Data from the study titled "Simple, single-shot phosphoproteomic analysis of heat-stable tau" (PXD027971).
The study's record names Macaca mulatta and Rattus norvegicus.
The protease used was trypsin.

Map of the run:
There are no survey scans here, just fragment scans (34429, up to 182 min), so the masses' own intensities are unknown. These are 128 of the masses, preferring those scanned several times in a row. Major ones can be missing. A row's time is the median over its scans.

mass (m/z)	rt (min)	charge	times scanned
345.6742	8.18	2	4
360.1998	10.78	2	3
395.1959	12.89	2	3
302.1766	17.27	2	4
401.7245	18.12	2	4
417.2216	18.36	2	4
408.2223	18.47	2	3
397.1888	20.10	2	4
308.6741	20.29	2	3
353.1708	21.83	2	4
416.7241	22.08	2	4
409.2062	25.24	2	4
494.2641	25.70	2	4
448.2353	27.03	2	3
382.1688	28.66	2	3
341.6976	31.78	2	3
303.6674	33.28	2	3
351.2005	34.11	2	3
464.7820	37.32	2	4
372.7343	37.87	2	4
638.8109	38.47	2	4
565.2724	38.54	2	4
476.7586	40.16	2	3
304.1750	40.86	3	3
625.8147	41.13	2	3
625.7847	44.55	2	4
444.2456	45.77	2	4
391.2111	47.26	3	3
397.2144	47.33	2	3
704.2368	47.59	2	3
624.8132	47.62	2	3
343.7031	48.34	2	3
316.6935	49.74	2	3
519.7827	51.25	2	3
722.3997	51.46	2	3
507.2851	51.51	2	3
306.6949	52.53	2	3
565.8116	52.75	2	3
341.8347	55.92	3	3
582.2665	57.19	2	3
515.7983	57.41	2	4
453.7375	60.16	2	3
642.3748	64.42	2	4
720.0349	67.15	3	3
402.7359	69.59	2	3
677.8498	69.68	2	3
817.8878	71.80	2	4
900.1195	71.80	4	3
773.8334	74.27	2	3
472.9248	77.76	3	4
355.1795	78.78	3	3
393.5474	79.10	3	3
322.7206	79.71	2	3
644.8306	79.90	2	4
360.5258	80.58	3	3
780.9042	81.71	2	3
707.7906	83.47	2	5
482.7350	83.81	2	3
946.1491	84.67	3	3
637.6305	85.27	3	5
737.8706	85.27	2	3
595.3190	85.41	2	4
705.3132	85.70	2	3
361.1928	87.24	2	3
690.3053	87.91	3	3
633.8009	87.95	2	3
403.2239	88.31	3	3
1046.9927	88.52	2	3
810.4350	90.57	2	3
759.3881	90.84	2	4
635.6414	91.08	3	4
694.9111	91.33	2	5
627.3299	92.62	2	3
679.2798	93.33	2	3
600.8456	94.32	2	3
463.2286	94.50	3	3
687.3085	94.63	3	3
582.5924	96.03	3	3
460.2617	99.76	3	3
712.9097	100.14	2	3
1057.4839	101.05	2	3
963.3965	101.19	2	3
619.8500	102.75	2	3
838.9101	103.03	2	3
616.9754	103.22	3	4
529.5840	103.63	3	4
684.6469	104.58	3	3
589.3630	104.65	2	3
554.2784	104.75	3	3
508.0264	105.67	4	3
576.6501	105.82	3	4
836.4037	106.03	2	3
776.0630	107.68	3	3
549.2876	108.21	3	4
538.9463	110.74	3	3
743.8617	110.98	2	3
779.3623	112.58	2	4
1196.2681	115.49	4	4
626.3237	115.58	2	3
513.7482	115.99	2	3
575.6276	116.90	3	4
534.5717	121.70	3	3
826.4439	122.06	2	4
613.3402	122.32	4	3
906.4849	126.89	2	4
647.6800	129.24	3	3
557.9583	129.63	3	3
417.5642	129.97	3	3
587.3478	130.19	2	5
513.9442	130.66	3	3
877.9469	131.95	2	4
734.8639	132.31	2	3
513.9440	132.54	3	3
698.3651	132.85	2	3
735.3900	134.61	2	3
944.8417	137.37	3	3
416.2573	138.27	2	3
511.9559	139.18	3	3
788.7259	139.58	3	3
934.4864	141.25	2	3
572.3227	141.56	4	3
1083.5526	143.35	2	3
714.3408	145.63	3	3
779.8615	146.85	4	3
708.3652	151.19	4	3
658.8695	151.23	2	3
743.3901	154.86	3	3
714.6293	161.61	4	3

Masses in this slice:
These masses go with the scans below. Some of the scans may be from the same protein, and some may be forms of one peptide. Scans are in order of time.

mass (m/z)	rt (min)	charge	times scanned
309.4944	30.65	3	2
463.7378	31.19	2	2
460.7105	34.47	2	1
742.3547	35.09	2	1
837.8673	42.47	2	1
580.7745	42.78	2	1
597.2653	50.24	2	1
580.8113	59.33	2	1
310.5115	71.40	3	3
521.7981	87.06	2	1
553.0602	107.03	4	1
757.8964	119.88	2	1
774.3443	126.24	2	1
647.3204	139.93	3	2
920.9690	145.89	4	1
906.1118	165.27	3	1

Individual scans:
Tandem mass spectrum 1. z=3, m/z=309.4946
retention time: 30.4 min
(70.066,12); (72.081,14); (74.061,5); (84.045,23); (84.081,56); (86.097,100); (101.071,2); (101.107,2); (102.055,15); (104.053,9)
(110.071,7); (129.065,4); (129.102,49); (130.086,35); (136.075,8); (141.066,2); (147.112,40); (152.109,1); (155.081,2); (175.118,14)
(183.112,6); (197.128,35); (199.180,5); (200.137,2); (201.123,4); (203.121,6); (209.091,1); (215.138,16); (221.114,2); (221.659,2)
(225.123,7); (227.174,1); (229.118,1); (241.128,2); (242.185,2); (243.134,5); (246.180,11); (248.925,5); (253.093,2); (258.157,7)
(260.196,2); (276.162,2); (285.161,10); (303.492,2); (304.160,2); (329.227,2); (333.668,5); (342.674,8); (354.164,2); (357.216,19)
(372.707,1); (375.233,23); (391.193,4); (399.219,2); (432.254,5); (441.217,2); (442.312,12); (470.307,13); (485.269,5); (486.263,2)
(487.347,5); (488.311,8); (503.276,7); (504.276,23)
Identified fragments: 147.112 -> y1 +K; 74.061 -> y1++; 152.109 -> y2++ +R; 432.254 -> y3 +E; 285.161 -> y4++ +H; 342.674 -> y5++ +D; 399.219 -> y6++ +L; 243.134 -> b2 +EL; 129.102 -> y1-H2O; 130.086 -> y1-NH3; 333.668 -> y5-H2O++; 225.123 -> b2-H2O; 102.055 -> a1; 215.138 -> a2; 303.492 -> precursor-H2O+++; 84.045 -> immonium E-H2O; 84.081 -> immonium K-NH3; 86.097 -> immonium L/I; 101.107 -> immonium K; 110.071 -> immonium H
Possible sequences:
1. ELDHERK (prob. 0.99)
Source protein: Tropomyosin alpha-1 chain isoform 6 (TPM1, H9F3B5)

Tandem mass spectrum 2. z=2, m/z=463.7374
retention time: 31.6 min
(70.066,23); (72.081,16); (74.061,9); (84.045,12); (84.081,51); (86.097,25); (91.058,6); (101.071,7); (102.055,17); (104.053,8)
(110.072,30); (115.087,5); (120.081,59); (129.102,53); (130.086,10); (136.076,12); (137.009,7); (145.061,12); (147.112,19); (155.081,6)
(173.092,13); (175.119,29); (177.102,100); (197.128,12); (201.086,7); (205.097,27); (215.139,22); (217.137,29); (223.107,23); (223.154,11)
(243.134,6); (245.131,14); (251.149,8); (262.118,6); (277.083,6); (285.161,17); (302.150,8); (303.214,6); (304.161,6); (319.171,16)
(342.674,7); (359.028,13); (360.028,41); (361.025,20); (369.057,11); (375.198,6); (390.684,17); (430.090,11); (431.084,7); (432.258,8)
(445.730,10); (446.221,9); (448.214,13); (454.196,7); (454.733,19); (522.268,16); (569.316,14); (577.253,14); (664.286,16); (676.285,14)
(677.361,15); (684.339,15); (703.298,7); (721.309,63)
The same neutral mass as scan 1, in a different charge state. Shared peaks include that scan's b2, y1, y3, y4++ and y5++.
Identified fragments: 147.112 -> y1 +K; 303.214 -> y2 +R; 432.258 -> y3 +E; 569.316 -> y4 +H; 285.161 -> y4++; 684.339 -> y5 +D; 342.674 -> y5++; 243.134 -> b2 +EL; 390.684 -> b6++; 129.102 -> y1-H2O; 130.086 -> y1-NH3; 102.055 -> a1; 215.139 -> a2; 454.733 -> precursor-H2O++; 84.045 -> immonium E-H2O; 84.081 -> immonium K-NH3; 86.097 -> immonium L/I; 110.072 -> immonium H
Possible sequences:
1. ELDHERK (prob. 0.98)
Source protein: Tropomyosin alpha-1 chain isoform 6 (TPM1, H9F3B5)
Apparently also in the isolation window: GFGSEEGSR, 2+, precursor 463.20. Ions: 175.119 -> y1; 205.097 -> b2; 262.118 -> b3; 319.171 -> y3; 448.214 -> y4; 577.253 -> y5; 664.286 -> y6; 721.309 -> y7

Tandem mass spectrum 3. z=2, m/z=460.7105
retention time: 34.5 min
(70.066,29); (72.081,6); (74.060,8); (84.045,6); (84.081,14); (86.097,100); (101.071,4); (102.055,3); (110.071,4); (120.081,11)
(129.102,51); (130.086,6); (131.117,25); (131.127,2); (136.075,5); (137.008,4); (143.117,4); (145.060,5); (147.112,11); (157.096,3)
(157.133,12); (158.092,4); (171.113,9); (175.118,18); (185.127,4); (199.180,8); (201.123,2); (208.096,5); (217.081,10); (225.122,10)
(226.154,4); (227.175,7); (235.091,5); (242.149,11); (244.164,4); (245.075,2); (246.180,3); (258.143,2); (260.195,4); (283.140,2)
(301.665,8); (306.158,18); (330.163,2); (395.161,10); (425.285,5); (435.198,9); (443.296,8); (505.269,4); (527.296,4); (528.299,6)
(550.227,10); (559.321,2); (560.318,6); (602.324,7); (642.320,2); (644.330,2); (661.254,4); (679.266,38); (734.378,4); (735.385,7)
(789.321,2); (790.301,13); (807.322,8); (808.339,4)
Identified fragments: 175.118 -> y1 +R; 306.158 -> y2 +M; 435.198 -> y3 +E; 550.227 -> y4 +D; 679.266 -> y5 +E; 807.322 -> y6 +Q; 242.149 -> b2 +LQ; 158.092 -> y1-NH3; 661.254 -> y5-H2O; 789.321 -> y6-H2O; 790.301 -> y6-NH3; 395.161 -> y6-H2O++; 225.122 -> b2-NH3; 217.081 -> ED-CO internal; 245.075 -> ED internal; 84.045 -> immonium E-H2O; 86.097 -> immonium L/I; 101.071 -> immonium Q; 102.055 -> immonium E
Possible sequences:
1. LQEDEMR (prob. 0.98)
Source protein: UBX domain-containing protein 1 (EGK_06104, A0A8J8XE86)

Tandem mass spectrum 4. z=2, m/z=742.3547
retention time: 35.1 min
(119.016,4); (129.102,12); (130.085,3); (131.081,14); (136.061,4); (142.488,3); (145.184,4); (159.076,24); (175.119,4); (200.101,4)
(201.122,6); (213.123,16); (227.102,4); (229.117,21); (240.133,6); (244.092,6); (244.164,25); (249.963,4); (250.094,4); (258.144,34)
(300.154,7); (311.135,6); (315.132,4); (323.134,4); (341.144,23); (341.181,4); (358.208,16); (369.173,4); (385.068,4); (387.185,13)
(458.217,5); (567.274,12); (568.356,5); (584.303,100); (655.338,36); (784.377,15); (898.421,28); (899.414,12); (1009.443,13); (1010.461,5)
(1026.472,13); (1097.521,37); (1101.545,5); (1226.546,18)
Identified fragments: 244.164 -> y2 +PK; 358.208 -> y3 +N; 584.303 -> y5 +PE; 655.338 -> y6 +A; 784.377 -> y7 +E; 898.421 -> y8 +N; 1026.472 -> y9 +Q; 1097.521 -> y10 +A; 1226.546 -> y11 +E; 159.076 -> b2 +SA; 258.144 -> b3 +V; 387.185 -> b4 +E; 458.217 -> b5 +A; 129.102 -> y1-H2O; 130.085 -> y1-NH3; 341.181 -> y3-NH3; 567.274 -> y5-NH3; 1009.443 -> y9-NH3; 240.133 -> b3-H2O; 369.173 -> b4-H2O; 131.081 -> a2; 200.101 -> AQ internal; 201.122 -> VE-CO internal; 227.102 -> PE internal; 229.117 -> VE internal; 244.092 -> NE internal; 300.154 -> AVE internal; 323.134 -> PEN-H2O internal; 341.144 -> PEN internal
Possible sequences:
1. SAVEAQNEAPENPK (prob. 0.99)
Source protein: LRR binding FLII interacting protein 1 (LRRFIP1, A0A5F8A9S6)

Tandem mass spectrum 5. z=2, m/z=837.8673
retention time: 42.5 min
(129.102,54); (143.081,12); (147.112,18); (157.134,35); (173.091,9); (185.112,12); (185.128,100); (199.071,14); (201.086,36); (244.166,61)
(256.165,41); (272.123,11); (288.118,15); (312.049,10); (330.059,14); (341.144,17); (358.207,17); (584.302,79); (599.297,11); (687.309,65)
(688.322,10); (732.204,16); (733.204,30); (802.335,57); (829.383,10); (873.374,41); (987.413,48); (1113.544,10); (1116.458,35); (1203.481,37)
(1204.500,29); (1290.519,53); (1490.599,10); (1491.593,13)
Identified fragments: 147.112 -> y1 +K; 244.166 -> y2 +P; 358.207 -> y3 +N; 584.302 -> y5 +PE; 687.309 -> y6 +C; 802.335 -> y7 +D; 873.374 -> y8 +A; 987.413 -> y9 +N; 1116.458 -> y10 +E; 1203.481 -> y11 +S; 1290.519 -> y12 +S; 1490.599 -> y14 +AE; 185.128 -> b2 +IA; 256.165 -> b3 +A; 129.102 -> y1-H2O; 157.134 -> a2; 143.081 -> AA internal; 173.091 -> AE-CO internal; 201.086 -> AE internal; 272.123 -> AAE internal; 288.118 -> AES internal; 341.144 -> PEN internal; 1491.593 -> y14 M+1
Possible sequences:
1. IAAESSENADCPENPK (prob. 0.99)
Source protein: LRR binding FLII interacting protein 1 (LRRFIP1, A0A5F8A9S6)

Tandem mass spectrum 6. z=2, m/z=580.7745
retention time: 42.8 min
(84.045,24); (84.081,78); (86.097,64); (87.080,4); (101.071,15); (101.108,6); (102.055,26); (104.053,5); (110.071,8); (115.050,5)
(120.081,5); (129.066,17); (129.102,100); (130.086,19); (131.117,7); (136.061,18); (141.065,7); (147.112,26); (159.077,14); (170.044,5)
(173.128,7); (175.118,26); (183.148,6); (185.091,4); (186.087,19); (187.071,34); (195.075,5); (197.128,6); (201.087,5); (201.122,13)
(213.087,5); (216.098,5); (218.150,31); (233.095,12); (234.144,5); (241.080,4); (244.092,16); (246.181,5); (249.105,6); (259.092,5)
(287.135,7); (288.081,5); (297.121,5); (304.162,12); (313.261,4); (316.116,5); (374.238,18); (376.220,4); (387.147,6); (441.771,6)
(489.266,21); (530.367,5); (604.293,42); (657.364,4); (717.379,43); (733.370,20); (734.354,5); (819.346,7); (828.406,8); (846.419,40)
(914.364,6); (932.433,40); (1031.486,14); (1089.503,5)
Identified fragments: 147.112 -> y1 +K; 218.150 -> y2 +A; 374.238 -> y4 +GV; 489.266 -> y5 +D; 604.293 -> y6 +D; 717.379 -> y7 +L; 846.419 -> y8 +E; 1089.503 -> y11 +GGE; 129.066 -> b2 +AG; 186.087 -> b3 +G; 129.102 -> y1-H2O; 130.086 -> y1-NH3; 201.122 -> y2-NH3; 828.406 -> y8-H2O; 297.121 -> b4-H2O; 101.071 -> a2; 244.092 -> GGE internal; 288.081 -> DDG internal; 316.116 -> GEE internal; 84.045 -> immonium E-H2O; 84.081 -> immonium K-NH3; 86.097 -> immonium L/I; 101.108 -> immonium K; 102.055 -> immonium E
Possible sequences:
1. AGGEELDDGVAK (prob. 0.99)
Source protein: LRR binding FLII interacting protein 1 (LRRFIP1, A0A5F8A9S6)

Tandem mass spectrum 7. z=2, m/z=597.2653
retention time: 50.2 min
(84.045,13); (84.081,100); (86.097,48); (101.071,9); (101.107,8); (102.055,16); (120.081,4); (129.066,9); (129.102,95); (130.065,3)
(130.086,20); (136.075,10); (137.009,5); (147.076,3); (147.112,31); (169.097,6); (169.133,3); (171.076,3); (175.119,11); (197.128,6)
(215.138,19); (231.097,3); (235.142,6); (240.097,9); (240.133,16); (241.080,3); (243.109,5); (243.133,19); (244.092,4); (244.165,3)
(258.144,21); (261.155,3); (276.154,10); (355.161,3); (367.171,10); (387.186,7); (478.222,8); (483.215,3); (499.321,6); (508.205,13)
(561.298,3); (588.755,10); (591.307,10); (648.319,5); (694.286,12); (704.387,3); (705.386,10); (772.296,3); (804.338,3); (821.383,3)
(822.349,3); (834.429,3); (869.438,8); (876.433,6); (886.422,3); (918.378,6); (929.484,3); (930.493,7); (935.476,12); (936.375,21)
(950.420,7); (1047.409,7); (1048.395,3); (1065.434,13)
Identified fragments: 147.112 -> y1 +K; 276.154 -> y2 +E; 508.205 -> y4 +CE; 694.286 -> y5 +W; 822.349 -> y6 +Q; 936.375 -> y7 +N; 1065.434 -> y8 +E; 258.144 -> b2 +KE; 918.378 -> b7; 1047.409 -> b8 +E; 129.102 -> y1-H2O; 130.086 -> y1-NH3; 387.186 -> y3-H2O; 804.338 -> y6-H2O; 1048.395 -> y8-NH3; 240.133 -> b2-H2O; 355.161 -> b3-NH3; 483.215 -> b4-NH3; 772.296 -> b6-NH3; 101.107 -> a1; 588.755 -> precursor-NH3++; 84.045 -> immonium E-H2O; 84.081 -> immonium K-NH3; 101.071 -> immonium Q; 102.055 -> immonium E
Possible sequences:
1. KENQWCEEK (prob. 0.99)
Source protein: S-phase kinase-associated protein 1 (Skp1, Q6PEC4, Rattus norvegicus)

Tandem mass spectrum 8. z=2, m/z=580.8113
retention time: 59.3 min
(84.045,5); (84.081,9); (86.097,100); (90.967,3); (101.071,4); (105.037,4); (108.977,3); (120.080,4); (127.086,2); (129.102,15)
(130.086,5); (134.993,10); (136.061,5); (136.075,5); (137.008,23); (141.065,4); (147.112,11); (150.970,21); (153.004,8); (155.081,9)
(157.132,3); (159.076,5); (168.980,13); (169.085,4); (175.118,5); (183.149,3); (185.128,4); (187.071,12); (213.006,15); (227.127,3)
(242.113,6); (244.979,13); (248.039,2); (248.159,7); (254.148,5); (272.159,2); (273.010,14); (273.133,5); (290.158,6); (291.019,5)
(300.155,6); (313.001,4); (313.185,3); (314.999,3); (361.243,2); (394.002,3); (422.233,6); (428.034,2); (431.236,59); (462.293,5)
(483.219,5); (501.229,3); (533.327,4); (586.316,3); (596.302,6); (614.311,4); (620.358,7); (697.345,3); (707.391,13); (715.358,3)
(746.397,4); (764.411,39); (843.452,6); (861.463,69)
Identified fragments: 147.112 -> y1 +K; 248.159 -> y2 +T; 361.243 -> y3 +L; 462.293 -> y4 +T; 533.327 -> y5 +A; 620.358 -> y6 +S; 707.391 -> y7 +S; 764.411 -> y8 +G; 861.463 -> y9 +P; 431.236 -> y9++; 187.071 -> b2 +AD; 300.155 -> b3 +L; 129.102 -> y1-H2O; 130.086 -> y1-NH3; 746.397 -> y8-H2O; 843.452 -> y9-H2O; 422.233 -> y9-H2O++; 159.076 -> a2; 272.159 -> a3; 127.086 -> PG-CO internal; 155.081 -> PG internal; 242.113 -> PGS internal; 501.229 -> PGSSAT internal; 84.081 -> immonium K-NH3; 86.097 -> immonium L/I
Possible sequences:
1. ADLPGSSATLTK (prob. 0.99)
Source protein: Sorbin and SH3 domain containing 2 (SORBS2, A0A5F7ZCW2)

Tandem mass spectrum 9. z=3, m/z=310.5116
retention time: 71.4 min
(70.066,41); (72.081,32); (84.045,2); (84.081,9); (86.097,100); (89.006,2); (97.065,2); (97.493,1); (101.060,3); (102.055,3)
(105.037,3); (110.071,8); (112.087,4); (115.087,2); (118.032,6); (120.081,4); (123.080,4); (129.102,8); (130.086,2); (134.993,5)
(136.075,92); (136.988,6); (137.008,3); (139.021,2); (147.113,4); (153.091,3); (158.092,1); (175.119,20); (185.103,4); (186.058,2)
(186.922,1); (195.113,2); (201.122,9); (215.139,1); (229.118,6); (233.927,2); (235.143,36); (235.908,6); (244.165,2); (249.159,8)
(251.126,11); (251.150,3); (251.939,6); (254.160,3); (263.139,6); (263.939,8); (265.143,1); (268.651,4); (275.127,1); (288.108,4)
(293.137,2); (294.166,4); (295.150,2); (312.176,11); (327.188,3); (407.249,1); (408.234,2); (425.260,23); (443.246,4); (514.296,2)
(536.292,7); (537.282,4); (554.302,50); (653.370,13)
Identified fragments: 175.119 -> y1 +R; 312.176 -> y2 +H; 425.260 -> y3 +L; 554.302 -> y4 +E; 653.370 -> y5 +V; 327.188 -> y5++; 158.092 -> y1-NH3; 294.166 -> y2-H2O; 295.150 -> y2-NH3; 407.249 -> y3-H2O; 408.234 -> y3-NH3; 536.292 -> y4-H2O; 268.651 -> y4-H2O++; 249.159 -> a2; 201.122 -> VE-CO internal; 229.118 -> VE internal; 235.143 -> YV-CO internal; 251.150 -> LH internal; 263.139 -> YV internal; 72.081 -> immonium V; 84.045 -> immonium E-H2O; 86.097 -> immonium L/I; 102.055 -> immonium E; 110.071 -> immonium H; 112.087 -> immonium R-NH3; 136.075 -> immonium Y
Possible sequences:
1. LYVELHR (prob. 0.99)
Source protein: UBX domain-containing protein 1 (EGK_06104, A0A8J8XE86)

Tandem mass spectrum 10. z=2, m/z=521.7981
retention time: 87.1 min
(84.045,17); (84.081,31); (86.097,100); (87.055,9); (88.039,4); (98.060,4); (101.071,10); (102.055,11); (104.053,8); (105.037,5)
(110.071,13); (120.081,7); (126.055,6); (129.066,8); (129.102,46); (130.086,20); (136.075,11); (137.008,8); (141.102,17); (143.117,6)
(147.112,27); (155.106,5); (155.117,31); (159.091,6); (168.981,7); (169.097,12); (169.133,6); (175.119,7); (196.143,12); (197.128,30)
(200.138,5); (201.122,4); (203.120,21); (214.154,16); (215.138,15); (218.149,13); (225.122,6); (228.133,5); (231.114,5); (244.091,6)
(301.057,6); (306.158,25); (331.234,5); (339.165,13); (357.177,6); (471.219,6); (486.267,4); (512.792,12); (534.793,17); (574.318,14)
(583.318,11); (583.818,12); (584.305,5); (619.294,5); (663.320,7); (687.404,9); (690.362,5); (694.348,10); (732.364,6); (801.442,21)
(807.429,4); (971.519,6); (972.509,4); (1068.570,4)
Identified fragments: 147.112 -> y1 +K; 218.149 -> y2 +A; 331.234 -> y3 +L; 574.318 -> y5 +NE; 687.404 -> y6 +L; 801.442 -> y7 +N; 583.318 -> b5; 129.102 -> y1-H2O; 130.086 -> y1-NH3; 200.138 -> y2-H2O; 201.122 -> y2-NH3; 225.122 -> b2-NH3; 339.165 -> b3-NH3; 694.348 -> b6-H2O; 807.429 -> b7-H2O; 101.071 -> a1; 214.154 -> a2; 512.792 -> precursor-H2O++; 357.177 -> LNE internal; 471.219 -> NLNE internal; 84.045 -> immonium E-H2O; 84.081 -> immonium K-NH3; 86.097 -> immonium L/I; 87.055 -> immonium N; 102.055 -> immonium E
Possible sequences:
1. QINLNELAK (prob. 0.99)
Source protein: PrdX deacylase domain-containing protein 1 (LOC718926, F6QKH0)

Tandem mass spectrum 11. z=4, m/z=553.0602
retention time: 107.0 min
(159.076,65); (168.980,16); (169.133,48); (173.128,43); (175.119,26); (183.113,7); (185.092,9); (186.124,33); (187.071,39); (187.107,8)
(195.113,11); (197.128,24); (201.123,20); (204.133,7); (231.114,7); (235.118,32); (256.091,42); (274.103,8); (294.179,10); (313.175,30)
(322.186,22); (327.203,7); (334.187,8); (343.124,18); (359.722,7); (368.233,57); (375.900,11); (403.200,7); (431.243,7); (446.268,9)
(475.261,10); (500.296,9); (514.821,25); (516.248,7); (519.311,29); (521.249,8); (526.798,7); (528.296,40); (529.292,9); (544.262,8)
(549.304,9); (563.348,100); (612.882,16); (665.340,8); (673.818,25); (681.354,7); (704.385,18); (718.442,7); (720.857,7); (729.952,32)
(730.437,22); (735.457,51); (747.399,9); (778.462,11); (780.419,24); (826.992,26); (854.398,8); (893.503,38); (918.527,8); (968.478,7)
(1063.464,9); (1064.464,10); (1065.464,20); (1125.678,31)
Identified fragments: 175.119 -> y1 +R; 735.457 -> y6; 368.233 -> y6++; 514.821 -> y9++ +PPV; 1125.678 -> y10 +P; 563.348 -> y10++; 375.900 -> y10+++; 612.882 -> y11++ +V; 778.462 -> y14++ +PPH; 519.311 -> y14+++; 826.992 -> y15++ +P; 187.071 -> b2 +DA; 274.103 -> b3 +S; 718.442 -> y6-NH3; 359.722 -> y6-NH3++; 256.091 -> b3-H2O; 343.124 -> b4-H2O; 159.076 -> a2; 169.133 -> PV-CO internal; 185.092 -> SP internal; 195.113 -> PP internal; 197.128 -> PV internal; 235.118 -> PH internal; 294.179 -> PVP internal; 334.187 -> PHV internal; 528.296 -> PPPHV internal
Possible sequences:
1. DASSPVPPPHVPPPVPPLRPR (prob. 0.99)
Source protein: Sorbin and SH3 domain containing 2 (SORBS2, A0A5F7ZCW2)

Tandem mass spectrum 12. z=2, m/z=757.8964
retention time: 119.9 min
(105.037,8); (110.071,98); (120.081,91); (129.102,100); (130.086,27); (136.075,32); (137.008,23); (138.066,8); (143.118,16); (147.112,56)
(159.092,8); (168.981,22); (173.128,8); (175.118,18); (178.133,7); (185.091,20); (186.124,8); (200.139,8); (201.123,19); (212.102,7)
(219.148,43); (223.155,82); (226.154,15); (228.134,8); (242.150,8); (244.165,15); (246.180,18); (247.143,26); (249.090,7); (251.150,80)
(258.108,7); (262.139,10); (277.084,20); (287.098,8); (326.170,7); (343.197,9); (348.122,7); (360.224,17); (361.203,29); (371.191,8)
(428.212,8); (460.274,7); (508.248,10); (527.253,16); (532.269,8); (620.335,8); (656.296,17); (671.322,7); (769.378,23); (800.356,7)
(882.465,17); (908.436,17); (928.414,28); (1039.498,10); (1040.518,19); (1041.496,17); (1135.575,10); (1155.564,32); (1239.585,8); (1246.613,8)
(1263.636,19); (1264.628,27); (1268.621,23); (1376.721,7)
Identified fragments: 147.112 -> y1 +K; 527.253 -> y5; 656.296 -> y6 +E; 769.378 -> y7 +L; 882.465 -> y8 +I; 1040.518 -> y10 +SA; 1155.564 -> y11 +D; 247.143 -> b2 +FV; 360.224 -> b3 +L; 129.102 -> y1-H2O; 130.086 -> y1-NH3; 219.148 -> a2; 110.071 -> immonium H; 120.081 -> immonium F
Possible sequences:
1. FVLDSAILEGGHEK (prob. 0.99)
Source protein: PrdX deacylase domain-containing protein 1 (LOC718926, F6QKH0)

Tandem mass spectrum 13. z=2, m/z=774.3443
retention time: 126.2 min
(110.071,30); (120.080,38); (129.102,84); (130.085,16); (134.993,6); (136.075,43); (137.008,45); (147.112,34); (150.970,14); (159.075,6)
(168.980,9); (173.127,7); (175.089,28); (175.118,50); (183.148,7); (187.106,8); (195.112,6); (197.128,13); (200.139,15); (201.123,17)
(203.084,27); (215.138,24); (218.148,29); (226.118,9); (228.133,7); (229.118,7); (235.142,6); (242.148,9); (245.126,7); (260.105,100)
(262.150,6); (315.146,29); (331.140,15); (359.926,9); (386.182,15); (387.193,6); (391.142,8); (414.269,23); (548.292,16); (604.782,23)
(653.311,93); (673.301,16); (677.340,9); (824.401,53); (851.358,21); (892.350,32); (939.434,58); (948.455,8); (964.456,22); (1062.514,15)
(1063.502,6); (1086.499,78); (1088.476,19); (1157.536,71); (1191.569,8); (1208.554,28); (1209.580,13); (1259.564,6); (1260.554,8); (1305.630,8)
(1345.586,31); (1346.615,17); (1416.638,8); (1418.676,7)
Identified fragments: 175.118 -> y1 +R; 548.292 -> y4 +NMK; 677.340 -> y5 +E; 824.401 -> y6 +F; 939.434 -> y7 +D; 1086.499 -> y8 +F; 1157.536 -> y9 +A; 1345.586 -> y11 +GM; 673.301 -> y11++; 1416.638 -> y12 +A; 203.084 -> b2 +MA; 260.105 -> b3 +G; 391.142 -> b4 +M; 175.089 -> a2; 331.140 -> AGMA internal; 120.080 -> immonium F
Possible sequences:
1. MAGMAFDFENMKR (prob. 0.99)
Source protein: Rab GDP dissociation inhibitor (GDI1, A0A1D5Q262)

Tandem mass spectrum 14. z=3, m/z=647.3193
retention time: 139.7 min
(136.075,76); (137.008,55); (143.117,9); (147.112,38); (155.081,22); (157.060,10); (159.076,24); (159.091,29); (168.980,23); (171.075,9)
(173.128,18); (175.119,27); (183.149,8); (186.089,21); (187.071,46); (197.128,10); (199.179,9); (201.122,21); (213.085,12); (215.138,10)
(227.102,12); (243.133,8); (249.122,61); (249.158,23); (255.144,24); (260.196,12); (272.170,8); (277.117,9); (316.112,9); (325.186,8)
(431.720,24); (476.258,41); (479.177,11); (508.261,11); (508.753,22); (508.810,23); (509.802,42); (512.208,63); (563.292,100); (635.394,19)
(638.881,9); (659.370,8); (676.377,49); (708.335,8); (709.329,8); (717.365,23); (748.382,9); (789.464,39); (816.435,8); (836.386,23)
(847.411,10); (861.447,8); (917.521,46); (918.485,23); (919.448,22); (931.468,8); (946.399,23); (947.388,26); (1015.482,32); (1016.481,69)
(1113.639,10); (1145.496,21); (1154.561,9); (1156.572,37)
Identified fragments: 175.119 -> y1 +R; 272.170 -> y2 +P; 476.258 -> y4 +GF; 563.292 -> y5 +S; 676.377 -> y6 +L; 789.464 -> y7 +L; 917.521 -> y8 +Q; 1113.639 -> y10 +PV; 187.071 -> b2 +GE; 316.112 -> b3 +E; 255.144 -> y2-NH3; 159.076 -> a2; 325.186 -> PVQ internal; 512.208 -> PGGGQD internal
Possible sequences:
1. GEEPGGGQDPVQLLSGFPR (prob. 0.99)
Source protein: UBX domain-containing protein 1 (EGK_06104, A0A8J8XE86)

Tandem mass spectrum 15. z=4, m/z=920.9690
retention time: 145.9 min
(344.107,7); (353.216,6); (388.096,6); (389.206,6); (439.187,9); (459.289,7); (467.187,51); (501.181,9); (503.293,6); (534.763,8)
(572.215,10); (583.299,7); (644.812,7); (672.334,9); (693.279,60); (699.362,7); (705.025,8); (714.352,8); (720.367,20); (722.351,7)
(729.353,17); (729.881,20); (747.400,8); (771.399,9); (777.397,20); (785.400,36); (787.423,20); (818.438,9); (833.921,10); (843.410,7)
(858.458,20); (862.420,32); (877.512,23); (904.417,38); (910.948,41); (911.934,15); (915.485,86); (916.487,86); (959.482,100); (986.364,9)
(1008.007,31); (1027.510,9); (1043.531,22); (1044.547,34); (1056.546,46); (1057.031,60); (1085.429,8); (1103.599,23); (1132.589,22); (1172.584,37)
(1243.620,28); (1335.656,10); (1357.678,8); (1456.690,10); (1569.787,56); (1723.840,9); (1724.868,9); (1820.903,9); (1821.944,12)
Identified fragments: 459.289 -> y4; 787.423 -> y7 +AQE; 858.458 -> y8 +A; 1044.547 -> y9 +W; 1172.584 -> y11 +GA; 1335.656 -> y12 +Y; 1723.840 -> y16; 862.420 -> y16++; 1820.903 -> y17 +P; 910.948 -> y17++; 959.482 -> y18++ +P; 1008.007 -> y19++ +P; 672.334 -> y19+++; 1056.546 -> y20++ +P; 467.187 -> b4; 693.279 -> b6 +PE; 1456.690 -> b13; 1569.787 -> b14 +L; 785.400 -> b14++; 833.921 -> b15++ +P; 699.362 -> y6-NH3; 1027.510 -> y9-NH3; 534.763 -> b10-H2O++; 583.299 -> PPPPGH internal
Possible sequences:
1. (ac)-ASEHPEPPKAELQLPPPPPPGHYGAWAAQELQAK (prob. 0.90)
Source protein: Splicing factor 3B subunit 2 (SF3B2, G7NC70)

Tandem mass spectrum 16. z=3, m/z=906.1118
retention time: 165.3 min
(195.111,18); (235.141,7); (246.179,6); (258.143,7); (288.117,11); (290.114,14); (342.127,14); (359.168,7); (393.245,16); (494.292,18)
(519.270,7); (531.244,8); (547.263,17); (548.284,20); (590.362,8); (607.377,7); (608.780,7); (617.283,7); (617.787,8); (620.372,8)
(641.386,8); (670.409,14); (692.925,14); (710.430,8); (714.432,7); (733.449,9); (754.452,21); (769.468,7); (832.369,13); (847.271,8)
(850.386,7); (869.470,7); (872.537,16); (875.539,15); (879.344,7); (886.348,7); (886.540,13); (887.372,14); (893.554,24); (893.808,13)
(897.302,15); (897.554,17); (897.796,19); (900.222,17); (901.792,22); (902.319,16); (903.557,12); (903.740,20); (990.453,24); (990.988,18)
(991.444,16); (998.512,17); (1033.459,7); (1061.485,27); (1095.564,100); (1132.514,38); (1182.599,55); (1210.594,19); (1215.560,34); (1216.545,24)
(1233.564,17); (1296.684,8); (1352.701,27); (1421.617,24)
Identified fragments: 246.179 -> y2 +VK; 393.245 -> y3 +F; 494.292 -> y4 +T; 607.377 -> y5 +L; 754.452 -> y6 +F; 869.470 -> y7 +D; 998.512 -> y8 +E; 1095.564 -> y9 +P; 548.284 -> y9++; 1182.599 -> y10 +S; 1352.701 -> y12 +GL; 547.263 -> b4; 990.453 -> b8; 1061.485 -> b9 +A; 531.244 -> b9++; 1132.514 -> b10 +A; 1233.564 -> b11 +T; 617.283 -> b11++; 1421.617 -> b13 +MG; 1215.560 -> b11-H2O; 1216.545 -> b11-NH3; 608.780 -> b11-NH3++; 235.141 -> a2; 519.270 -> a4; 258.143 -> GLS internal; 290.114 -> TMG internal; 342.127 -> PED internal; 617.787 -> b11++ M+1
Possible sequences:
1. VYFHPMTNAATMGLSPEDFLTFVK (prob. 0.99)
Source protein: PrdX deacylase domain-containing protein 1 (LOC718926, F6QKH0)

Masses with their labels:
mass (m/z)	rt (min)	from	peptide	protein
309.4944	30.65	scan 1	ELDHERK	TPM1
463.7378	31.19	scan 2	ELDHERK	TPM1
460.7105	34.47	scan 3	LQEDEMR	UBX domain-containing protein 1 (A0A8J8XE86)
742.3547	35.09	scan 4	SAVEAQNEAPENPK	LRRFIP1
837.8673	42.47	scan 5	IAAESSENADCPENPK	LRRFIP1
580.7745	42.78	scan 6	AGGEELDDGVAK	LRRFIP1
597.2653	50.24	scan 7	KENQWCEEK	Skp1
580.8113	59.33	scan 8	ADLPGSSATLTK	SORBS2
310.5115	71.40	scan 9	LYVELHR	UBX domain-containing protein 1 (A0A8J8XE86)
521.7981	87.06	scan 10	QINLNELAK	PrdX deacylase domain-containing protein 1 (F6QKH0)
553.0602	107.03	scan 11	DASSPVPPPHVPPPVPPLRPR	SORBS2
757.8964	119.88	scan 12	FVLDSAILEGGHEK	PrdX deacylase domain-containing protein 1 (F6QKH0)
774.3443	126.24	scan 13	MAGMAFDFENMKR	GDI1
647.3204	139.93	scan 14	GEEPGGGQDPVQLLSGFPR	UBX domain-containing protein 1 (A0A8J8XE86)
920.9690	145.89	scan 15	(ac)-ASEHPEPPKAELQLPPPPPPGHYGAWAAQELQAK	SF3B2
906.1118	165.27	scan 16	VYFHPMTNAATMGLSPEDFLTFVK	PrdX deacylase domain-containing protein 1 (F6QKH0)

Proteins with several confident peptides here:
- Scans 3, 9 and 14: 3 peptides of UBX domain-containing protein 1 (EGK_06104, A0A8J8XE86). These scans cover residues 138-144 and 241-266 of its 297 residues.
- Scans 4, 5 and 6: 3 peptides of LRR binding FLII interacting protein 1 (LRRFIP1, A0A5F8A9S6). These scans cover residues 618-631, 634-649 and 691-702 of its 808 residues.
- Scans 8 and 11: 2 peptides of Sorbin and SH3 domain containing 2 (SORBS2, A0A5F7ZCW2). These scans cover residues 447-467 and 638-649 of its 1246 residues.
- Scans 10, 12 and 16: 3 peptides of PrdX deacylase domain-containing protein 1 (LOC718926, F6QKH0). These scans cover residues 145-153 and 195-232 of its 247 residues.